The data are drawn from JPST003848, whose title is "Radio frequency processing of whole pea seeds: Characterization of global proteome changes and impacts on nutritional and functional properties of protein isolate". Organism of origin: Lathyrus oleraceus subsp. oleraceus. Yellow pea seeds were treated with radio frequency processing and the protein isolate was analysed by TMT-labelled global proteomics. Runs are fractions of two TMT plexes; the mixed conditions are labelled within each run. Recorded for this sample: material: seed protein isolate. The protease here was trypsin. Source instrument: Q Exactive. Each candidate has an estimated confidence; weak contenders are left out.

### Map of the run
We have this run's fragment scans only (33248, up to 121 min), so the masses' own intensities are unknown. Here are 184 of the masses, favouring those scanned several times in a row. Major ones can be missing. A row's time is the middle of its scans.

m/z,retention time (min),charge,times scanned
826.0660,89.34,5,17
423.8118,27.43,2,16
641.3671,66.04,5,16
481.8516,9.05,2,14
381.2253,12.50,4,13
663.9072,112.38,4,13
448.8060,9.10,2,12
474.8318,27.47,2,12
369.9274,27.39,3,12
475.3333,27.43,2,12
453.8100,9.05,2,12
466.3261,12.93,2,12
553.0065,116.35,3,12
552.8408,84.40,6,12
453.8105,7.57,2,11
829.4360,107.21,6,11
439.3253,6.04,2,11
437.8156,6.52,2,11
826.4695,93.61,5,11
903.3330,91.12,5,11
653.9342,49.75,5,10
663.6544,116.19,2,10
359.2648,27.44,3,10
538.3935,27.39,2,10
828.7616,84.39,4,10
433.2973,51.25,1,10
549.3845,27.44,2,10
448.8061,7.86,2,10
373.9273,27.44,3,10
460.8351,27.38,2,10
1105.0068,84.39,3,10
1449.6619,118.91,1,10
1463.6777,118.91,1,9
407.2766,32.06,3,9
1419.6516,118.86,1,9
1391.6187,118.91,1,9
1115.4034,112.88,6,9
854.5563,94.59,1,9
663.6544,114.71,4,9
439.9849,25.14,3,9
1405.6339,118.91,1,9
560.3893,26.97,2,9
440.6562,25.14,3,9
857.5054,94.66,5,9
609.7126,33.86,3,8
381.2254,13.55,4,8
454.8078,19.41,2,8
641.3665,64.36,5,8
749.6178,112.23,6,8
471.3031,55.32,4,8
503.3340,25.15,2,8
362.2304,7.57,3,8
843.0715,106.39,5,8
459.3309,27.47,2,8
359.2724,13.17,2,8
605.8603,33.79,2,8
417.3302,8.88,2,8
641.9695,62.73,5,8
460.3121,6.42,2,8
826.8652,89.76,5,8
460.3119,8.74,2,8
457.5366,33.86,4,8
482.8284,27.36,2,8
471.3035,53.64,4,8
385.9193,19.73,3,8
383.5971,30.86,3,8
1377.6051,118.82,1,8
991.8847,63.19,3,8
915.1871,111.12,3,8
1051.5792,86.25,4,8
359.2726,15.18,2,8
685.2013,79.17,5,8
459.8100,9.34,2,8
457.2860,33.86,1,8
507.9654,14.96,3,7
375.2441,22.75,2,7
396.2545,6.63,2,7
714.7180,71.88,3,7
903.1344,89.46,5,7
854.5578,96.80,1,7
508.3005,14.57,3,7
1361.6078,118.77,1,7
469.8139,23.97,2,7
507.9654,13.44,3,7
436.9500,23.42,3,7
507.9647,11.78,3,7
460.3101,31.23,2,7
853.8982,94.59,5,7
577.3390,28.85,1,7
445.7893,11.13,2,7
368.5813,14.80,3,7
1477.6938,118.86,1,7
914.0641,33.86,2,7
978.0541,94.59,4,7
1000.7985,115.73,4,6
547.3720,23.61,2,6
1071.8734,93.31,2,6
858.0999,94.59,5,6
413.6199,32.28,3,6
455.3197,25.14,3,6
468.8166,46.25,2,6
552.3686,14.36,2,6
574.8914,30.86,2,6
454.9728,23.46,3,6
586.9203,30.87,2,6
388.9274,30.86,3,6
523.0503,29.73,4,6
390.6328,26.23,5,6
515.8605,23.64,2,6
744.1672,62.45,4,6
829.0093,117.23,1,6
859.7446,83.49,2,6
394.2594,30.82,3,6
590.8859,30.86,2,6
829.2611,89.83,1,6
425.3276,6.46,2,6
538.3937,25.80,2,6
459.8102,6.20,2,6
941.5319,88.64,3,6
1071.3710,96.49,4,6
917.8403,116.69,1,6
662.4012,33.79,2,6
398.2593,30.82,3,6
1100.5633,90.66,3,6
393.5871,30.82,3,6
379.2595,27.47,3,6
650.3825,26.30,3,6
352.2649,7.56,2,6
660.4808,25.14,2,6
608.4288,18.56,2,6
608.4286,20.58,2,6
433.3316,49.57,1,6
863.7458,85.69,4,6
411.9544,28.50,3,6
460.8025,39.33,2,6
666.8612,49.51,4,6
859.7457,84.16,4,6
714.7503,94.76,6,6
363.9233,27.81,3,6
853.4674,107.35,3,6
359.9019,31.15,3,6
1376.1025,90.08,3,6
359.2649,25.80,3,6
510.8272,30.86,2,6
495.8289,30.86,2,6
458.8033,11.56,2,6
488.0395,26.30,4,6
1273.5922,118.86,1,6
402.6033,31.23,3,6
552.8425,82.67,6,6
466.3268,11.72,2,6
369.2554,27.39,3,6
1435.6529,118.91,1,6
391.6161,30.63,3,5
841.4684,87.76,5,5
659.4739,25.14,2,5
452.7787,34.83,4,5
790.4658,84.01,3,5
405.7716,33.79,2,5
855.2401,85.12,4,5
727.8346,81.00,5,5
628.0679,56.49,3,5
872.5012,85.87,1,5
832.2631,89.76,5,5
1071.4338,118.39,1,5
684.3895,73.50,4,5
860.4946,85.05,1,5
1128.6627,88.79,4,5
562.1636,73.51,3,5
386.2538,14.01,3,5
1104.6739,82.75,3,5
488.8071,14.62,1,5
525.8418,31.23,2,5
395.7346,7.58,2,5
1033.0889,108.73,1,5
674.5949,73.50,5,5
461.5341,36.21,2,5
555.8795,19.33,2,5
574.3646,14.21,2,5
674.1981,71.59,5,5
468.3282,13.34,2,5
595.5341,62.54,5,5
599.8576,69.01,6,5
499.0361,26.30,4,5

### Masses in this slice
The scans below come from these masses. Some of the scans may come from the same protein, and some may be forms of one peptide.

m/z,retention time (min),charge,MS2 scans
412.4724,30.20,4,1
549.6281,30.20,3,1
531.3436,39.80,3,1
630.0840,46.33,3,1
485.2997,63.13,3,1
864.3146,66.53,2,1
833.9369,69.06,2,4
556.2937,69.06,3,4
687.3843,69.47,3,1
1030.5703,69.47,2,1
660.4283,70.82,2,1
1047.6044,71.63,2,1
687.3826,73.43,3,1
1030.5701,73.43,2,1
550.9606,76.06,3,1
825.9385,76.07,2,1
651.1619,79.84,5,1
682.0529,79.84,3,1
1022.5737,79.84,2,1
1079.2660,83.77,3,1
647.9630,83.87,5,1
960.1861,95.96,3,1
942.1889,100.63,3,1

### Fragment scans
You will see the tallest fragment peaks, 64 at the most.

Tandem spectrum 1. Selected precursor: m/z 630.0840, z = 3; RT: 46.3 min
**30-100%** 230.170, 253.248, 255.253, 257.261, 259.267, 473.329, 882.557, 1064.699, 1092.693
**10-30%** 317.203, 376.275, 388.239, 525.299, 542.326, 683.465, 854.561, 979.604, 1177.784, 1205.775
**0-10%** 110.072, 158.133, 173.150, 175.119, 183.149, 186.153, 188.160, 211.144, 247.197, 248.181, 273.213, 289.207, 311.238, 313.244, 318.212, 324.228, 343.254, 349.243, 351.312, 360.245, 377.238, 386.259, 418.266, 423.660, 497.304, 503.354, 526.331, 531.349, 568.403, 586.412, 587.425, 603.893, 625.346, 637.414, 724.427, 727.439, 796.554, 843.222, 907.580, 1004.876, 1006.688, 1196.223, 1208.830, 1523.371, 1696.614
Matched peaks: {"imm H": 110.072, "intact tag": 230.170, "a1": 289.207, "b1": 317.203, "internal PLL": 324.228, "a2": 360.245, "y1": 376.275, "b2": 388.239, "y2": 473.329, "a3": 497.304, "b3": 525.299, "y3-18": 568.403, "y3": 586.412, "y4": 683.465, "y5": 796.554, "a4": 854.561, "b4": 882.557, "b5": 979.604, "y7": 1006.688, "a6": 1064.699, "b6": 1092.693, "a7": 1177.784, "b7": 1205.775}
ID: [TMT6plex]-SAHK[TMT6plex]PLLPLPK[TMT6plex]
Assignment confidence: 99%

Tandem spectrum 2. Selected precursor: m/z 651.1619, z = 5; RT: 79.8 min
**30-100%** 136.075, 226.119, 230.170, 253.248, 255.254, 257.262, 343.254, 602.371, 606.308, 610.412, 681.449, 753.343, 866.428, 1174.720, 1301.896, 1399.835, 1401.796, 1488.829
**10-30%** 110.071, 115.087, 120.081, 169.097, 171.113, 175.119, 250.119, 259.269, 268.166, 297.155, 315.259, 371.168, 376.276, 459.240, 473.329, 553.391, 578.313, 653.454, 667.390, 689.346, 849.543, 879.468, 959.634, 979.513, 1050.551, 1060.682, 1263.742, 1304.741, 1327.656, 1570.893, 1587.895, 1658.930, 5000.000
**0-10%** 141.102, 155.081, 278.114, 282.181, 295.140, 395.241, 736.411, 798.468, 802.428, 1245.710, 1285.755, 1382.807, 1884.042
Matched peaks: {"imm F": 120.081, "imm Y": 136.075, "intact tag": 230.170, "y1": 376.276, "b3": 459.240, "a4": 578.313, "y3": 602.371, "b4": 606.308, "b5-64": 689.346, "b5": 753.343, "internal PQNTK[TMT6plex]": 798.468, "b6-64": 802.428, "b6": 866.428, "y4": 959.634, "b7": 979.513, "b8": 1050.551, "y5": 1060.682, "y6": 1174.720, "y7-17": 1285.755, "b10": 1327.656, "y8-17": 1382.807, "y8": 1399.835, "y10": 1570.893}
ID: [TMT6plex]-DGGFM[Oxidation]ILANYIGALGNPQNTK[TMT6plex]PEK[TMT6plex]
Assignment confidence: 99%

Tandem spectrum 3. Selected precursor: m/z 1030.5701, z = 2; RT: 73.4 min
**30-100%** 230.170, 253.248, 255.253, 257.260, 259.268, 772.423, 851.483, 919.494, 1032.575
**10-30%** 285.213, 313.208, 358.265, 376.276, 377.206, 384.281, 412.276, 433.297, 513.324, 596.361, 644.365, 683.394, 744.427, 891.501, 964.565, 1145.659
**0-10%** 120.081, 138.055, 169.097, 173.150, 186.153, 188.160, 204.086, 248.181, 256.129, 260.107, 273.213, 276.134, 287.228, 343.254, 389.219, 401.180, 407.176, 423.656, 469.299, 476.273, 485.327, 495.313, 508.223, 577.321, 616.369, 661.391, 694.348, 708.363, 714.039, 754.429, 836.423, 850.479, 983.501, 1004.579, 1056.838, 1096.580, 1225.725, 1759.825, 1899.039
Matched peaks: {"imm F": 120.081, "intact tag": 230.170, "internal PAS": 256.129, "y1-18": 358.265, "y1": 376.276, "b1": 377.206, "internal QFI": 389.219, "internal MQF": 407.176, "b2-64": 412.276, "y2": 433.297, "b2": 476.273, "internal TMQF": 508.223, "b3-64": 513.324, "b3": 577.321, "y3": 596.361, "b4-64": 644.365, "y4": 683.394, "b4": 708.363, "y5": 754.429, "b5-64": 772.423, "b5": 836.423, "y6": 851.483, "b6-64": 919.494, "y7": 964.565, "b7-64": 1032.575, "b7": 1096.580, "b8-64": 1145.659}
ID: [TMT6plex]-M[Oxidation]VTMQFILPASYGK[TMT6plex]
Assignment confidence: 99%

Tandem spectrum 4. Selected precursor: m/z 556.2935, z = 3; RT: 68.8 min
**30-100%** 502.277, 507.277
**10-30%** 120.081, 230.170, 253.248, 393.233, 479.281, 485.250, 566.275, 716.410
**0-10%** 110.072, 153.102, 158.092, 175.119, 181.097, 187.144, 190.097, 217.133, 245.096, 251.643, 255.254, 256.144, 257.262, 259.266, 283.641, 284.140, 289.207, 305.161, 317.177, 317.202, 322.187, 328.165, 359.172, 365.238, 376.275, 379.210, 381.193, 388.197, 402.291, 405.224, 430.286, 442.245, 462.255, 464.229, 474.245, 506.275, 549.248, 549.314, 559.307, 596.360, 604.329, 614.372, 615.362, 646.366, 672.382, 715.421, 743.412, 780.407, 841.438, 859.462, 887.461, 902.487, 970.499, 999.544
Matched peaks: {"imm F": 120.081, "y1-17": 158.092, "y1": 175.119, "intact tag": 230.170, "internal PM[Oxidation]": 245.096, "y4-64^2": 251.643, "internal PW-28": 256.144, "y4^2": 283.641, "internal PW": 284.140, "y2-17": 305.161, "y2": 322.187, "a1": 365.238, "internal PPW": 381.193, "b1": 393.233, "y3-64": 405.224, "a2": 479.281, "y4-64": 502.277, "b2": 507.277, "y4-17": 549.248, "y4": 566.275, "b3": 604.329, "y5-64": 615.362, "y6-64": 716.410, "y6": 780.407, "a5": 859.462, "b5": 887.461, "y7-64": 902.487, "b6-18": 970.499, "y8-64": 999.544}
ID: [TMT6plex]-YNPPWTIPM[Oxidation]FR
Assignment confidence: 99%

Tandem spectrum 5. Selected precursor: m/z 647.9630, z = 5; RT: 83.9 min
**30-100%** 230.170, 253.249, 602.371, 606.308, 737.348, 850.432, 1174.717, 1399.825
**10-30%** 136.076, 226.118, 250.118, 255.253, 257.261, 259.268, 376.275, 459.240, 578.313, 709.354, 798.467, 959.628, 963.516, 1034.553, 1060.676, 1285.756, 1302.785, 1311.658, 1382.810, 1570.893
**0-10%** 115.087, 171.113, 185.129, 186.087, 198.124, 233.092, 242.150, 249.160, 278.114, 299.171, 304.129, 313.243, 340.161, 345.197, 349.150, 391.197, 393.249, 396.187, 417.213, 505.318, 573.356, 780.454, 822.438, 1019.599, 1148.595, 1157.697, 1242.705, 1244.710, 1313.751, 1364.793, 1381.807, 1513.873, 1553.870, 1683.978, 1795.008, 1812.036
Compared with scan 2, this peptide measures about 15.99 Da lighter. Shared peaks include scan 2's b4, y1, y3, y4, y5, y6, y8 and y10. Moved by the same mass: that scan's b5 to 737.348, b6 to 850.432, b7 to 963.516, b8 to 1034.553, b10 to 1311.658.
Matched peaks: {"imm Y": 136.076, "internal IG": 171.113, "internal LA": 185.129, "internal AN": 186.087, "internal PQ-28": 198.124, "internal PQ": 226.118, "intact tag": 230.170, "internal IGA": 242.150, "internal NY-28": 250.118, "internal NY": 278.114, "internal LAN": 299.171, "internal NPQ": 340.161, "b1": 345.197, "internal ANY": 349.150, "y1": 376.275, "internal NYI": 391.197, "b3": 459.240, "y2": 505.318, "internal NTK[TMT6plex]": 573.356, "a4": 578.313, "y3": 602.371, "b4": 606.308, "a5": 709.354, "b5": 737.348, "internal PQNTK[TMT6plex]": 798.467, "a6": 822.438, "b6": 850.432, "y4": 959.628, "b7": 963.516, "b8": 1034.553, "y5": 1060.676, "b9": 1148.595, "y6-17": 1157.697, "y6": 1174.717, "y7-17": 1285.756, "y7": 1302.785, "b10": 1311.658, "y8-18": 1381.807, "y8-17": 1382.810, "y8": 1399.825, "y9": 1513.873, "y10-17": 1553.870, "y10": 1570.893, "y11": 1683.978, "y13-17": 1795.008, "y13": 1812.036}
ID: [TMT6plex]-DGGFMILANYIGALGNPQNTK[TMT6plex]PEK[TMT6plex]
Assignment confidence: 99%

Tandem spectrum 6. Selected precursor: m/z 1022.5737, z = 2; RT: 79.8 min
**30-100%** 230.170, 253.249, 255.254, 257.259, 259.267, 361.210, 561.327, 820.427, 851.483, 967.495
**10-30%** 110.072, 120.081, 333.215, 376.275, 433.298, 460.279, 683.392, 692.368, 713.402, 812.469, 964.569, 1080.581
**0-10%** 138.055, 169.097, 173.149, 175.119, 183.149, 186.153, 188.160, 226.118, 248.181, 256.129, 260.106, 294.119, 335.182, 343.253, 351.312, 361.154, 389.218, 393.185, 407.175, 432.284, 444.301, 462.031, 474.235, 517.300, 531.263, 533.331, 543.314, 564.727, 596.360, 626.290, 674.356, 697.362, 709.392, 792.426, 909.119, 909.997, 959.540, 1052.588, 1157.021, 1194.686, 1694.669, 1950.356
Compared with scan 3, the neutral mass is about 15.99 Da lighter. Recurring here: scan 3's y1, y2, y3, y4, y6 and y7. Shifted by that mass: that scan's b1 to 361.210, b2 to 460.279, b3 to 561.327, b4 to 692.368, b5 to 820.427.
Matched peaks: {"imm F": 120.081, "internal PA": 169.097, "intact tag": 230.170, "internal PAS": 256.129, "internal MQ": 260.106, "a1": 333.215, "internal TMQ": 361.154, "b1": 361.210, "y1": 376.275, "internal QFI": 389.218, "internal MQF": 407.175, "a2": 432.284, "y2": 433.298, "b2": 460.279, "a3": 533.331, "b3-18": 543.314, "b3": 561.327, "y3": 596.360, "b4-18": 674.356, "y4": 683.392, "b4": 692.368, "a5": 792.426, "b5": 820.427, "y6": 851.483, "y7": 964.569, "b6": 967.495, "a7": 1052.588, "b7": 1080.581}
ID: [TMT6plex]-MVTMQFILPASYGK[TMT6plex]
Assignment confidence: 99%

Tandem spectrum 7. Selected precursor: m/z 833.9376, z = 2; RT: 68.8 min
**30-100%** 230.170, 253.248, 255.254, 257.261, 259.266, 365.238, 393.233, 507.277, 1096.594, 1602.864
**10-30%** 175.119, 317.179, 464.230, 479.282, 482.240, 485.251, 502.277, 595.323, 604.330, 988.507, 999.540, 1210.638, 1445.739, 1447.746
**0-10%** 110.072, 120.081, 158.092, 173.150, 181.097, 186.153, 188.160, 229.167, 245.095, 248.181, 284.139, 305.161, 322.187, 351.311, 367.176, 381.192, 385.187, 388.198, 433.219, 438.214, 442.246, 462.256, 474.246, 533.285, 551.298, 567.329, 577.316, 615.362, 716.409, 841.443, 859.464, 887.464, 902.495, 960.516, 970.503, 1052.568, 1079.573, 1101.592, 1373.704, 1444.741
The same neutral mass as scan 4, in a different charge state and at about the same time. Recurring here: scan 4's b1, b2, b3, b5, y1 and y2.
Matched peaks: {"imm F": 120.081, "y1-17": 158.092, "y1": 175.119, "intact tag": 230.170, "y2-17": 305.161, "y2": 322.187, "a1": 365.238, "internal PWT-18": 367.176, "internal PPW": 381.192, "internal PWT": 385.187, "b1": 393.233, "a2": 479.282, "internal PPWT": 482.240, "y4-64": 502.277, "b2": 507.277, "internal PPWTI": 595.323, "b3": 604.330, "y5-64": 615.362, "y6-64": 716.409, "a5": 859.464, "b5": 887.464, "a6": 960.516, "b6-18": 970.503, "b6": 988.507, "y8-64": 999.540, "y9-64": 1096.594, "b7": 1101.592, "y10-64": 1210.638}
ID: [TMT6plex]-YNPPWTIPM[Oxidation]FR
Assignment confidence: 99%

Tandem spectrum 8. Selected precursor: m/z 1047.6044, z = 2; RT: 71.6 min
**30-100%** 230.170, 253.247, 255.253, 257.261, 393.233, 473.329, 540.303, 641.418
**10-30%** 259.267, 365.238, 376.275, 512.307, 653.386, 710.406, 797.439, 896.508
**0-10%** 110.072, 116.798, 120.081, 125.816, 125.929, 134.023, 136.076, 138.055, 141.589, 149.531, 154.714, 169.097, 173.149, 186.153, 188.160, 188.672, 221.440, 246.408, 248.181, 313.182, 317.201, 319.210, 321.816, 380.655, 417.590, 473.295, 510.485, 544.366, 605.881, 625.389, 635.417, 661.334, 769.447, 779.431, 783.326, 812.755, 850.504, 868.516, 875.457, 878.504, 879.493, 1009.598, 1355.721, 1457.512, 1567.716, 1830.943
Matched peaks: {"imm F": 120.081, "imm Y": 136.076, "internal PA": 169.097, "intact tag": 230.170, "a1": 365.238, "y1": 376.275, "b1": 393.233, "y2": 473.329, "a2": 512.307, "b2": 540.303, "y3": 544.366, "a3": 625.389, "y4": 641.418, "b3": 653.386, "b4": 710.406, "y15-17^2": 769.447, "b5-18": 779.431, "b5": 797.439, "a6": 868.516, "b6-18": 878.504, "b6": 896.508, "b7": 1009.598}
ID: [TMT6plex]-YFIGSVLSGGGSVPAPK[TMT6plex]
Assignment confidence: 99%

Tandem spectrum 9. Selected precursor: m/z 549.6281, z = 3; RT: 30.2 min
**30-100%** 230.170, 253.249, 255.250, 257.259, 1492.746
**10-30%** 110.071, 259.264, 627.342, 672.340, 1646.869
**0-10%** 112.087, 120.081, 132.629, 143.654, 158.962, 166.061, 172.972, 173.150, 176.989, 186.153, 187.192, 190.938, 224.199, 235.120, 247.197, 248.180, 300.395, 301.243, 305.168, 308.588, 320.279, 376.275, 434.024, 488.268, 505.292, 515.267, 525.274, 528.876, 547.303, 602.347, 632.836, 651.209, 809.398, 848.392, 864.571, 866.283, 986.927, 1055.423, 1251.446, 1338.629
Matched peaks: {"imm H": 110.071, "imm R-17": 112.087, "imm F": 120.081, "intact tag": 230.170, "y1": 376.275, "b3": 488.268, "y2": 525.274, "b4-17": 627.342, "y3": 672.340, "y4": 809.398, "precursor": 1646.869}
ID: [+229.1629]-NGSRPPHFC[+45.9877]K[+229.1629]
Assignment confidence: 90%

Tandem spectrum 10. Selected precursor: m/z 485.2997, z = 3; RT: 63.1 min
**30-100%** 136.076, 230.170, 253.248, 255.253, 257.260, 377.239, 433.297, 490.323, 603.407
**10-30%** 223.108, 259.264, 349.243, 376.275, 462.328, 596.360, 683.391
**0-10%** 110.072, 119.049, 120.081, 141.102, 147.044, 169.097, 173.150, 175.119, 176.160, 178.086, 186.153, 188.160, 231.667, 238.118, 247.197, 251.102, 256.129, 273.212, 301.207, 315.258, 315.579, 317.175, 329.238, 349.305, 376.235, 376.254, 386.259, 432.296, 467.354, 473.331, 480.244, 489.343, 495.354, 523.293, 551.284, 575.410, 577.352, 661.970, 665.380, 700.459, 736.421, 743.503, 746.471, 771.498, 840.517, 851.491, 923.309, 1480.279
Compared with scan 6, the neutral mass is about 590.26 Da lighter. Recurring here: scan 6's y1, y2, y3 and y4. Shifted by that mass: scan 6's b6 to 377.239 (b1 here), b7 to 490.323 (b2 here).
Matched peaks: {"imm F": 120.081, "imm Y": 136.076, "internal PA-28": 141.102, "internal PA": 169.097, "internal SY-28": 223.108, "intact tag": 230.170, "internal PAS-18": 238.118, "internal SY": 251.102, "internal PAS": 256.129, "a1": 349.243, "y1": 376.275, "b1": 377.239, "y2": 433.297, "a2": 462.328, "b2": 490.323, "a3": 575.410, "y3": 596.360, "b3": 603.407, "y4-18": 665.380, "y4": 683.391, "b4": 700.459, "y5-18": 736.421, "a5": 743.503, "b5": 771.498, "b6-18": 840.517}
ID: [TMT6plex]-FILPASYGK[TMT6plex]
Assignment confidence: 99%

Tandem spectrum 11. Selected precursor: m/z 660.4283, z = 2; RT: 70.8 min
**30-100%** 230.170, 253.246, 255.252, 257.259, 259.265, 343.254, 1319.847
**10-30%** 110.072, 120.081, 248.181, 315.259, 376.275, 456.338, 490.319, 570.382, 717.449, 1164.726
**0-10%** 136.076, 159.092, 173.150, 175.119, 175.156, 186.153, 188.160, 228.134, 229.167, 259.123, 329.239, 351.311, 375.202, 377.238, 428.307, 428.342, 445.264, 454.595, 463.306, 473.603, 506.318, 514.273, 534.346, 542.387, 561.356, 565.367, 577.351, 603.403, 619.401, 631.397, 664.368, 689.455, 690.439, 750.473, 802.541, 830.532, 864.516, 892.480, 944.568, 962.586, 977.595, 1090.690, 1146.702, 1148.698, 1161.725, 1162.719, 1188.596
Matched peaks: {"imm F": 120.081, "intact tag": 230.170, "a1": 315.259, "b1": 343.254, "internal LNF": 375.202, "y1": 376.275, "a2": 428.342, "b2": 456.338, "y2": 490.319, "a3": 542.387, "b3": 570.382, "y3": 603.403, "a4": 689.455, "b4": 717.449, "y4": 750.473, "a5": 802.541, "b5": 830.532, "y5": 864.516, "b6": 944.568, "y6": 977.595, "precursor": 1319.847}
ID: [TMT6plex]-LLNFLNK[TMT6plex]
Assignment confidence: 99%

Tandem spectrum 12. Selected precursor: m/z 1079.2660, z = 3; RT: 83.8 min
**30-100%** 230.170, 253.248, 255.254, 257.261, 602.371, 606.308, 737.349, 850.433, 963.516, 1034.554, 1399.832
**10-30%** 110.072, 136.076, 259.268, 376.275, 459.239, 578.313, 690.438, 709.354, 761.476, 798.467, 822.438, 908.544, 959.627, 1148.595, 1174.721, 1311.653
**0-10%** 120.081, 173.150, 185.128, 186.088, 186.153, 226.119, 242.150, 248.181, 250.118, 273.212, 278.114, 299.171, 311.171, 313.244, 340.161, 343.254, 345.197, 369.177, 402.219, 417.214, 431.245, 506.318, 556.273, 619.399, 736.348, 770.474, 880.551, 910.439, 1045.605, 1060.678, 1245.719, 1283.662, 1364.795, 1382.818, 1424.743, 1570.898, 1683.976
The same neutral mass as scan 5, at another charge and at about the same time. Shared peaks include that scan's y1, y3, y4, y5, y6, y8, y10 and y11.
Matched peaks: {"imm F": 120.081, "imm Y": 136.076, "internal LA": 185.128, "internal AN": 186.088, "internal PQ": 226.119, "intact tag": 230.170, "internal IGA": 242.150, "internal NY-28": 250.118, "internal NY": 278.114, "internal LAN": 299.171, "internal NPQ": 340.161, "b1": 345.197, "y1": 376.275, "b2": 402.219, "a3": 431.245, "b3": 459.239, "a4": 578.313, "y3": 602.371, "b4": 606.308, "a5": 709.354, "b5": 737.349, "internal PQNTK[TMT6plex]": 798.467, "a6": 822.438, "b6": 850.433, "y4": 959.627, "b7": 963.516, "b8": 1034.554, "y5": 1060.678, "b9": 1148.595, "y6": 1174.721, "a10": 1283.662, "b10": 1311.653, "y8": 1399.832, "b11": 1424.743, "y10": 1570.898, "y11": 1683.976}
ID: [TMT6plex]-DGGFMILANYIGALGNPQNTK[TMT6plex]PEK[TMT6plex]
Assignment confidence: 99%

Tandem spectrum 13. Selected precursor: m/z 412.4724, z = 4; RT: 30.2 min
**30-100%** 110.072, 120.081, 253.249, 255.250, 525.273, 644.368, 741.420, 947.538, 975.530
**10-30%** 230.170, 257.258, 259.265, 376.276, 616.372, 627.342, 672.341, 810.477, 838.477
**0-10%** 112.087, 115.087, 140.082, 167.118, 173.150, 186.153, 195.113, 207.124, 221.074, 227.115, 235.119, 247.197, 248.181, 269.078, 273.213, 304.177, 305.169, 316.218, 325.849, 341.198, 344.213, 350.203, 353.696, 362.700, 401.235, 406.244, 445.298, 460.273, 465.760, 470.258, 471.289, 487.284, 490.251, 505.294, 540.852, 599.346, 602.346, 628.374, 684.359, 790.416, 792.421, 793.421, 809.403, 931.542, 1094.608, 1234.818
Same neutral mass as scan 9, at another charge and at about the same time. Shared peaks include that scan's y1, y2, y3 and y4.
Matched peaks: {"imm H": 110.072, "imm R-17": 112.087, "imm F": 120.081, "internal PP-28": 167.118, "internal PP": 195.113, "internal PH-28": 207.124, "intact tag": 230.170, "internal PH": 235.119, "a1": 316.218, "b7^3": 325.849, "b1": 344.213, "b5-17^2": 362.700, "y1": 376.276, "b2": 401.235, "a3": 460.273, "b3-18": 470.258, "y2": 525.273, "a4": 616.372, "b4-17": 627.342, "b4": 644.368, "y3": 672.341, "b5": 741.420, "y4": 809.403, "a6": 810.477, "b6": 838.477, "a7": 947.538, "b7": 975.530}
ID: [+229.1629]-NGSRPPHFC[+45.9877]K[+229.1629]
Assignment confidence: 90%

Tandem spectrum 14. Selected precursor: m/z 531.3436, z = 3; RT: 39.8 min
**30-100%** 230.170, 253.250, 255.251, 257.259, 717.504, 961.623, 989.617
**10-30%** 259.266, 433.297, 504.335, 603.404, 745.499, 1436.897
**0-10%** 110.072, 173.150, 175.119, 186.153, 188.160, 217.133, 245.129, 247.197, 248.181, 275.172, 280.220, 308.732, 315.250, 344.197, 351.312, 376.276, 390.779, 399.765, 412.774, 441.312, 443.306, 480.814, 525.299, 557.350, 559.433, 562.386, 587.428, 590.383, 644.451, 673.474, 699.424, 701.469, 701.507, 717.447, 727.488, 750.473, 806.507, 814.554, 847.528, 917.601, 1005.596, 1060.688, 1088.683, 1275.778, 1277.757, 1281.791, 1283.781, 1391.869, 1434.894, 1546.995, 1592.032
Matched peaks: {"intact tag": 230.170, "internal PFV": 344.197, "y1": 376.276, "b4-18^2": 412.774, "y2": 433.297, "y3": 504.335, "a1": 559.433, "b1": 587.428, "y4": 603.404, "b2": 644.451, "a3": 717.504, "b3-18": 727.488, "b3": 745.499, "y5": 750.473, "y6": 847.528, "a5": 961.623, "b5": 989.617, "y8": 1005.596, "a6": 1060.688, "b6": 1088.683}
ID: [TMT6plex]-K[TMT6plex]GTPFVAGK[TMT6plex]
Assignment confidence: 99%

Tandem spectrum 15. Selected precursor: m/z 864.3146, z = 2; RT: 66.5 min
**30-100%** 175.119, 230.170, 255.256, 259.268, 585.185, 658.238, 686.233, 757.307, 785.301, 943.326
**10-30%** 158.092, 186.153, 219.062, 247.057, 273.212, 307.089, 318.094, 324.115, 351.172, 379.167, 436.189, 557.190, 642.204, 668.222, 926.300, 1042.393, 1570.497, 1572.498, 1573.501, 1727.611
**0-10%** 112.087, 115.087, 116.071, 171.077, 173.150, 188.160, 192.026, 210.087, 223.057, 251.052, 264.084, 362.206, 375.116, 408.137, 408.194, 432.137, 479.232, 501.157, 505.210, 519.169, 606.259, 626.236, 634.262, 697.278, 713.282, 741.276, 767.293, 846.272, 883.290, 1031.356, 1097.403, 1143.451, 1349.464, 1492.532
Matched peaks: {"imm R-17": 112.087, "y1-17": 158.092, "y1": 175.119, "internal PC[+45.9877]-28": 219.062, "internal C[+45.9877]T-28": 223.057, "intact tag": 230.170, "internal PC[+45.9877]": 247.057, "internal C[+45.9877]T": 251.052, "y2-17": 307.089, "internal PC[+45.9877]A": 318.094, "y2": 324.115, "a1": 351.172, "internal PC[+45.9877]AG": 375.116, "b1": 379.167, "y3-17": 408.137, "a2": 408.194, "internal PC[+45.9877]AGG": 432.137, "b2": 436.189, "internal PC[+45.9877]AGGS": 519.169, "a3": 557.190, "b3": 585.185, "y6": 626.236, "a4": 658.238, "b4-18": 668.222, "b4": 686.233, "y7": 697.278, "a5": 757.307, "b5-18": 767.293, "b5": 785.301, "y8": 846.272, "y9-17": 926.300, "y9": 943.326, "b7": 1031.356, "y10": 1042.393, "y11": 1143.451, "y13": 1349.464, "precursor": 1727.611}
ID: [+229.1629]-C[+45.9877]GC[+45.9877]TVPC[+45.9877]AGGSTC[+45.9877]R
Assignment confidence: 90%

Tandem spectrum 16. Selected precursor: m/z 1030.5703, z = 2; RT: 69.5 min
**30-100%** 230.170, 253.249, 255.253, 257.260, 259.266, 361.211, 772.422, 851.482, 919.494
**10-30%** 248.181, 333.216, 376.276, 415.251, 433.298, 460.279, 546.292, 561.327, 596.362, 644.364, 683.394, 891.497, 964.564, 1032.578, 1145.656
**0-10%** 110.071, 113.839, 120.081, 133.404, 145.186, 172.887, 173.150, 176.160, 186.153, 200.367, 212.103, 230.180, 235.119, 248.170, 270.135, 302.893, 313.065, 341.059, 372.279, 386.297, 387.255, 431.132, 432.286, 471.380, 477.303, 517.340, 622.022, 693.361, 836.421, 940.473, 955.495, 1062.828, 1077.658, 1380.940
The same precursor as scan 3, but 4 min earlier. A modification may sit on another residue here, which would move the fragments between the two sites. The peaks in common include that scan's b5, y1, y2, y3, y4, y6 and y7.
Matched peaks: {"imm F": 120.081, "intact tag": 230.170, "a1": 333.216, "b1": 361.211, "y1": 376.276, "a2": 432.286, "y2": 433.298, "b2": 460.279, "b3": 561.327, "y3": 596.362, "b4-64": 644.364, "y4": 683.394, "b5-64": 772.422, "b5": 836.421, "y6": 851.482, "b6-64": 919.494, "y7": 964.564, "b7-64": 1032.578, "y8": 1077.658, "b8-64": 1145.656}
ID: [TMT6plex]-MVTM[Oxidation]QFILPASYGK[TMT6plex]
Assignment confidence: 99%

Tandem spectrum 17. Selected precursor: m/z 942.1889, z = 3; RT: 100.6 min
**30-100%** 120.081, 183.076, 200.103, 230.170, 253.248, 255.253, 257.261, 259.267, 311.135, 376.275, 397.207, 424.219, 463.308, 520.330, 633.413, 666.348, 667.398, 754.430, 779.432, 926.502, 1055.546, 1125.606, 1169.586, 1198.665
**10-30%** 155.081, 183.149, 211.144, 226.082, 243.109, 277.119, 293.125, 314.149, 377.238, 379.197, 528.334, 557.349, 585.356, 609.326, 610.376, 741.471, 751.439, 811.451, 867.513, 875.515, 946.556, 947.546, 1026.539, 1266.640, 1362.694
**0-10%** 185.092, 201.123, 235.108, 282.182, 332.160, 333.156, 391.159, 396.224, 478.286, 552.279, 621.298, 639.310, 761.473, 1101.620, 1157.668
Matched peaks: {"imm F": 120.081, "intact tag": 230.170, "internal PLA": 282.182, "internal ANQ": 314.149, "y1": 376.275, "b1": 377.238, "internal FEN": 391.159, "internal NPLA": 396.224, "internal PLAD": 397.207, "y2": 463.308, "b2": 478.286, "y3": 520.330, "b3": 609.326, "y4": 633.413, "b4": 666.348, "a5": 751.439, "y5": 761.473, "b5": 779.432, "y6": 875.515, "b6": 926.502, "y7": 946.556, "b7": 1055.546, "b8": 1169.586, "b9": 1266.640, "b10-17": 1362.694}
ID: [TMT6plex]-FTMGLFENPLADLSLANQLGSK[TMT6plex]
Assignment confidence: 99%

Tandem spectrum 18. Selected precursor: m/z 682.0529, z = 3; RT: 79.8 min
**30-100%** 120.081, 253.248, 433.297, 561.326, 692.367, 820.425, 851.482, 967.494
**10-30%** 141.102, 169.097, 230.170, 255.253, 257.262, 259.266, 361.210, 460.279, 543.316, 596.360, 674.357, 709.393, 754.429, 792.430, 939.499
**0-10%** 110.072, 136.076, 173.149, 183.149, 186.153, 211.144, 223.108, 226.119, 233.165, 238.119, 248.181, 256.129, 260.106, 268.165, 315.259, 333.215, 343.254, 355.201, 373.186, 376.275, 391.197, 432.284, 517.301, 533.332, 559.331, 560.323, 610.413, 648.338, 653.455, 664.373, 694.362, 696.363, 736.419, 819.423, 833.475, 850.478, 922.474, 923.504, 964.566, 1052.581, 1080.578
Same neutral mass as scan 6, at another charge and at about the same time. The peaks in common include that scan's b5, b6, b7, y1, y2, y3, y6 and y7.
Matched peaks: {"imm F": 120.081, "imm Y": 136.076, "internal PA-28": 141.102, "internal PA": 169.097, "internal LP-28": 183.149, "internal LP": 211.144, "intact tag": 230.170, "internal PAS-18": 238.119, "internal PAS": 256.129, "internal MQ": 260.106, "a1": 333.215, "b1": 361.210, "y1": 376.275, "a2": 432.284, "y2": 433.297, "b2": 460.279, "a3": 533.332, "b3-18": 543.316, "b3": 561.326, "y3": 596.360, "a4": 664.373, "b4-18": 674.357, "b4": 692.367, "y5-18": 736.419, "y5": 754.429, "a5": 792.430, "b5": 820.425, "y6-18": 833.475, "y6": 851.482, "a6": 939.499, "y7": 964.566, "b6": 967.494, "a7": 1052.581, "b7": 1080.578}
ID: [TMT6plex]-MVTMQFILPASYGK[TMT6plex]
Assignment confidence: 99%

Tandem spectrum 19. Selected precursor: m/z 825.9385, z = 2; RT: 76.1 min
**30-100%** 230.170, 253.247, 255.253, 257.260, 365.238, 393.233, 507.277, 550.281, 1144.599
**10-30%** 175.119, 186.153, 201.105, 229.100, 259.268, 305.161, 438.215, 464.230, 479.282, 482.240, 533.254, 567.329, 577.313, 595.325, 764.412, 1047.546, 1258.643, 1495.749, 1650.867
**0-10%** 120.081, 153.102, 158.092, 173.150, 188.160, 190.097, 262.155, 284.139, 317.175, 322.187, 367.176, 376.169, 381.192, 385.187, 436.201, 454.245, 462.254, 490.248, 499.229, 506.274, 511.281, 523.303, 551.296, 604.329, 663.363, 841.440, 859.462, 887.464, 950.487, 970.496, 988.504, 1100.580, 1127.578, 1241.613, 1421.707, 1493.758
Relative to scan 4, this peptide measures about 16.00 Da lighter. Shared peaks include scan 4's b1, b2, b3, b5, y1 and y2. Shifted by that mass: scan 4's y4 to 550.281, y6 to 764.412.
Matched peaks: {"imm F": 120.081, "y1-17": 158.092, "y1": 175.119, "internal PM-28": 201.105, "internal PM": 229.100, "intact tag": 230.170, "internal PW": 284.139, "y2-17": 305.161, "y2": 322.187, "a1": 365.238, "internal PWT-18": 367.176, "internal PMF": 376.169, "internal PPW": 381.192, "internal PWT": 385.187, "b1": 393.233, "y3-17": 436.201, "a2": 479.282, "internal PPWT": 482.240, "b2-17": 490.248, "b2": 507.277, "y4-17": 533.254, "y4": 550.281, "internal PPWTI": 595.325, "b3": 604.329, "y5": 663.363, "y6": 764.412, "a5": 859.462, "b5": 887.464, "y7": 950.487, "b6-18": 970.496, "b6": 988.504, "y8": 1047.546, "y9-17": 1127.578, "y9": 1144.599, "y10-17": 1241.613, "y10": 1258.643, "precursor": 1650.867}
ID: [TMT6plex]-YNPPWTIPMFR
Assignment confidence: 99%

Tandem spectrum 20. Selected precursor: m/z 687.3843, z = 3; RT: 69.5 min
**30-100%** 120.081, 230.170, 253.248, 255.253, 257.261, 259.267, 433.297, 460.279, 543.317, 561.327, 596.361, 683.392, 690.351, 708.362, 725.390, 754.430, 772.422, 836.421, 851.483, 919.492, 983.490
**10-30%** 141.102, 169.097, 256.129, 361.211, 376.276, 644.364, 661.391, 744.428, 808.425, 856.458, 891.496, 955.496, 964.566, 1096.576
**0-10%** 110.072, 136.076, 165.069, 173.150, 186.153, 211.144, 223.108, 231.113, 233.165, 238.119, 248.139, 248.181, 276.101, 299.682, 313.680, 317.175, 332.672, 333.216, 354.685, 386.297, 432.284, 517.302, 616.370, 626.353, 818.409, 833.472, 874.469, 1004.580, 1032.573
The same neutral mass as scan 16, at another charge and at about the same time. Recurring here: scan 16's b3, b5, y1, y2, y3, y4, y6 and y7.
Matched peaks: {"imm F": 120.081, "imm Y": 136.076, "internal PA-28": 141.102, "internal PA": 169.097, "internal LP": 211.144, "intact tag": 230.170, "internal PAS-18": 238.119, "internal PAS": 256.129, "internal M[Oxidation]Q": 276.101, "a1": 333.216, "b1": 361.211, "y1": 376.276, "a2": 432.284, "y2": 433.297, "b2": 460.279, "b3-18": 543.317, "b3": 561.327, "y3": 596.361, "b4-64": 644.364, "y4": 683.392, "b4-18": 690.351, "b4": 708.362, "y5": 754.430, "b5-64": 772.422, "a5": 808.425, "b5-18": 818.409, "y6-18": 833.472, "b5": 836.421, "y6": 851.483, "b6-64": 919.492, "a6": 955.496, "y7": 964.566, "b6": 983.490, "b7-64": 1032.573, "b7": 1096.576}
ID: [TMT6plex]-MVTM[Oxidation]QFILPASYGK[TMT6plex]
Assignment confidence: 99%

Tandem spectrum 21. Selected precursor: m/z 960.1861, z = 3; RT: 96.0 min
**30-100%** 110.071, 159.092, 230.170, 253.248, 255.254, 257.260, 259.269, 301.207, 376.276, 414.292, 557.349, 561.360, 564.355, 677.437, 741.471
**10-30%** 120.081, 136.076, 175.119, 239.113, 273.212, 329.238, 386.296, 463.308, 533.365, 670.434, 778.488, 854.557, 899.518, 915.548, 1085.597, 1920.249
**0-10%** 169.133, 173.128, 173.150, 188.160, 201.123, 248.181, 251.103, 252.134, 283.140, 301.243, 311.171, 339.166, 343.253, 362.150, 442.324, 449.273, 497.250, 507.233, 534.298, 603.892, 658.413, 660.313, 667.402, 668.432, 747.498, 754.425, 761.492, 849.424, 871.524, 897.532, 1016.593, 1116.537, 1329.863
Matched peaks: {"imm H": 110.071, "imm F": 120.081, "imm Y": 136.076, "imm W": 159.092, "internal SL-28": 173.128, "internal SL": 201.123, "intact tag": 230.170, "internal TH": 239.113, "internal YS": 251.103, "internal PPG": 252.134, "a1": 273.212, "b1": 301.207, "internal PPGS": 339.166, "y1": 376.276, "a2": 386.296, "b2": 414.292, "y6-18^2": 449.273, "y2": 463.308, "a3": 533.365, "b3": 561.360, "y3": 564.355, "b4": 658.413, "y4": 677.437, "y5": 778.488, "a7": 871.524, "y6-18": 897.532, "b7": 899.518, "y6": 915.548, "y7": 1016.593, "b8": 1085.597}
ID: [TMT6plex]-ALFPPGSWYSLLDWTHTITSK[TMT6plex]
Assignment confidence: 99%

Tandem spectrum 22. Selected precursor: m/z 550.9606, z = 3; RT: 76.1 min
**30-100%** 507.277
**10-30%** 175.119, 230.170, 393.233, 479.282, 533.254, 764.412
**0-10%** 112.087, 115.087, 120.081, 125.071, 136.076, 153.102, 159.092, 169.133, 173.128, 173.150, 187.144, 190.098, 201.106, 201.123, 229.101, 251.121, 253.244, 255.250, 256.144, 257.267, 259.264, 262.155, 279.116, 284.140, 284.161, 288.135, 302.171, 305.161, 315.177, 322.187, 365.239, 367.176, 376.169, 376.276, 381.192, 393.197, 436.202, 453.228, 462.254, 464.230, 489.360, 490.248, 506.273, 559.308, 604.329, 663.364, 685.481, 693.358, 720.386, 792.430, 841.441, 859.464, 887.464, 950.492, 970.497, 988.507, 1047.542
The same neutral mass as scan 19, at another charge and at about the same time. Shared peaks include that scan's b5, b6, y1, y2, y5, y6, y7 and y8.
Matched peaks: {"imm R-17": 112.087, "imm F": 120.081, "imm Y": 136.076, "imm W": 159.092, "y1": 175.119, "internal PM-28": 201.106, "internal PM": 229.101, "intact tag": 230.170, "internal MF-28": 251.121, "internal PW-28": 256.144, "internal MF": 279.116, "internal PW": 284.140, "internal WT": 288.135, "y2-17": 305.161, "y2": 322.187, "a1": 365.239, "internal PMF": 376.169, "internal PPW": 381.192, "b1": 393.233, "y3-17": 436.202, "y3": 453.228, "a2": 479.282, "b2-17": 490.248, "b2": 507.277, "y4-17": 533.254, "b3": 604.329, "y5": 663.364, "y6": 764.412, "a5": 859.464, "b5": 887.464, "y7": 950.492, "b6-18": 970.497, "b6": 988.507, "y8": 1047.542}
ID: [TMT6plex]-YNPPWTIPMFR
Assignment confidence: 99%

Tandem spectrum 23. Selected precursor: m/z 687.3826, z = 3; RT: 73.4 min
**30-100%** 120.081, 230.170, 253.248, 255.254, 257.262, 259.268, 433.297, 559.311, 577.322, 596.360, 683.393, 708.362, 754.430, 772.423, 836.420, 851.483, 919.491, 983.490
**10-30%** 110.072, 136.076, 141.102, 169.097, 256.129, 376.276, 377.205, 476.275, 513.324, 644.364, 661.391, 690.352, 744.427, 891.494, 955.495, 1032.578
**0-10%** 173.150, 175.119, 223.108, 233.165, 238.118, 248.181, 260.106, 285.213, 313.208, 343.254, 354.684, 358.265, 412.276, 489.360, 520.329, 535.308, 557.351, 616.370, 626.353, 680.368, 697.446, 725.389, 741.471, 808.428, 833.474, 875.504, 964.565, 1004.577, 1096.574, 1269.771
The same neutral mass as scan 16, in a different charge state, but 4 min later. A modification may sit on another residue here, which would move the fragments between the two sites. The peaks in common include scan 16's b5, y1, y2, y3, y4, y6 and y7.
Matched peaks: {"imm F": 120.081, "imm Y": 136.076, "internal PA-28": 141.102, "internal PA": 169.097, "intact tag": 230.170, "internal PAS-18": 238.118, "internal PAS": 256.129, "internal MQ": 260.106, "y1-18": 358.265, "y1": 376.276, "b1": 377.205, "b2-64": 412.276, "y2": 433.297, "b2": 476.275, "b3-64": 513.324, "b3-18": 559.311, "b3": 577.322, "y3": 596.360, "b4-64": 644.364, "a4": 680.368, "y4": 683.393, "b4-18": 690.352, "b4": 708.362, "y5": 754.430, "b5-64": 772.423, "a5": 808.428, "y6-18": 833.474, "b5": 836.420, "y6": 851.483, "b6-64": 919.491, "a6": 955.495, "y7": 964.565, "b6": 983.490, "b7-64": 1032.578, "b7": 1096.574}
ID: [TMT6plex]-M[Oxidation]VTMQFILPASYGK[TMT6plex]
Assignment confidence: 99%

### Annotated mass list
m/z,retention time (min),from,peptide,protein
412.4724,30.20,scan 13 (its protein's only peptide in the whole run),[+229.1629]-NGSRPPHFC[+45.9877]K[+229.1629],Protein component of the small (40S) ribosomal subunit (A0A9D5ATF0) (rests on one peptide)
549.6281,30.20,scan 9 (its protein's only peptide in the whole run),[+229.1629]-NGSRPPHFC[+45.9877]K[+229.1629],Protein component of the small (40S) ribosomal subunit (A0A9D5ATF0) (rests on one peptide)
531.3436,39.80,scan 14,[TMT6plex]-K[TMT6plex]GTPFVAGK[TMT6plex],beta-glucosidase (A0A9D5AD22)
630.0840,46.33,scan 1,[TMT6plex]-SAHK[TMT6plex]PLLPLPK[TMT6plex],beta-glucosidase (A0A9D5AD22)
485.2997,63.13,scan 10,[TMT6plex]-FILPASYGK[TMT6plex],SOUL heme-binding family protein (A0A9D4VYD1)
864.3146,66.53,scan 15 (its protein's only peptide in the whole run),[+229.1629]-C[+45.9877]GC[+45.9877]TVPC[+45.9877]AGGSTC[+45.9877]R,Uncharacterized protein (A0A9D5B4W5) (rests on one peptide)
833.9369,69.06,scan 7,[TMT6plex]-YNPPWTIPM[Oxidation]FR,SOUL heme-binding family protein (A0A9D4VYD1)
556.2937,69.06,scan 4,[TMT6plex]-YNPPWTIPM[Oxidation]FR,SOUL heme-binding family protein (A0A9D4VYD1)
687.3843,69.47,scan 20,[TMT6plex]-MVTM[Oxidation]QFILPASYGK[TMT6plex],SOUL heme-binding family protein (A0A9D4VYD1)
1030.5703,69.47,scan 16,[TMT6plex]-MVTM[Oxidation]QFILPASYGK[TMT6plex],SOUL heme-binding family protein (A0A9D4VYD1)
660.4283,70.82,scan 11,[TMT6plex]-LLNFLNK[TMT6plex],NAD(P)H-dependent D-xylose reductase (XR) (A0A9D4YCJ8)
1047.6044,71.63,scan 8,[TMT6plex]-YFIGSVLSGGGSVPAPK[TMT6plex],beta-glucosidase (A0A9D5AD22)
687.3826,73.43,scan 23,[TMT6plex]-M[Oxidation]VTMQFILPASYGK[TMT6plex],SOUL heme-binding family protein (A0A9D4VYD1)
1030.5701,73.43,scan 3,[TMT6plex]-M[Oxidation]VTMQFILPASYGK[TMT6plex],SOUL heme-binding family protein (A0A9D4VYD1)
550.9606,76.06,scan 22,[TMT6plex]-YNPPWTIPMFR,SOUL heme-binding family protein (A0A9D4VYD1)
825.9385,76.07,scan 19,[TMT6plex]-YNPPWTIPMFR,SOUL heme-binding family protein (A0A9D4VYD1)
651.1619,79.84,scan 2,[TMT6plex]-DGGFM[Oxidation]ILANYIGALGNPQNTK[TMT6plex]PEK[TMT6plex],SOUL heme-binding family protein (A0A9D4VYD1)
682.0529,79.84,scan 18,[TMT6plex]-MVTMQFILPASYGK[TMT6plex],SOUL heme-binding family protein (A0A9D4VYD1)
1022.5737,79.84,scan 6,[TMT6plex]-MVTMQFILPASYGK[TMT6plex],SOUL heme-binding family protein (A0A9D4VYD1)
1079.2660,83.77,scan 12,[TMT6plex]-DGGFMILANYIGALGNPQNTK[TMT6plex]PEK[TMT6plex],SOUL heme-binding family protein (A0A9D4VYD1)
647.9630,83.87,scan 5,[TMT6plex]-DGGFMILANYIGALGNPQNTK[TMT6plex]PEK[TMT6plex],SOUL heme-binding family protein (A0A9D4VYD1)
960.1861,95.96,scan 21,[TMT6plex]-ALFPPGSWYSLLDWTHTITSK[TMT6plex],NAD(P)H-dependent D-xylose reductase (XR) (A0A9D4YCJ8)
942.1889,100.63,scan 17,[TMT6plex]-FTMGLFENPLADLSLANQLGSK[TMT6plex],beta-glucosidase (A0A9D5AD22)

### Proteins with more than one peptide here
- Scans 1, 8, 14 and 17: 4 peptides of beta-glucosidase (KIW84_053220, A0A9D5AD22). These scans cover residues 71-87, 213-221, 377-398 and 420-430 of its 627 residues.
- Scans 2, 3, 4, 5, 6, 7, 10, 12, 16, 18, 19, 20, 22 and 23: 4 peptides of SOUL heme-binding family protein (KIW84_076631, A0A9D4VYD1). These scans cover residues 79-102, 132-145 and 208-218 of its 227 residues.
- Scans 11 and 21: 2 peptides of NAD(P)H-dependent D-xylose reductase (XR) (KIW84_022454, A0A9D4YCJ8). These scans cover residues 363-369 and 724-744 of its 928 residues.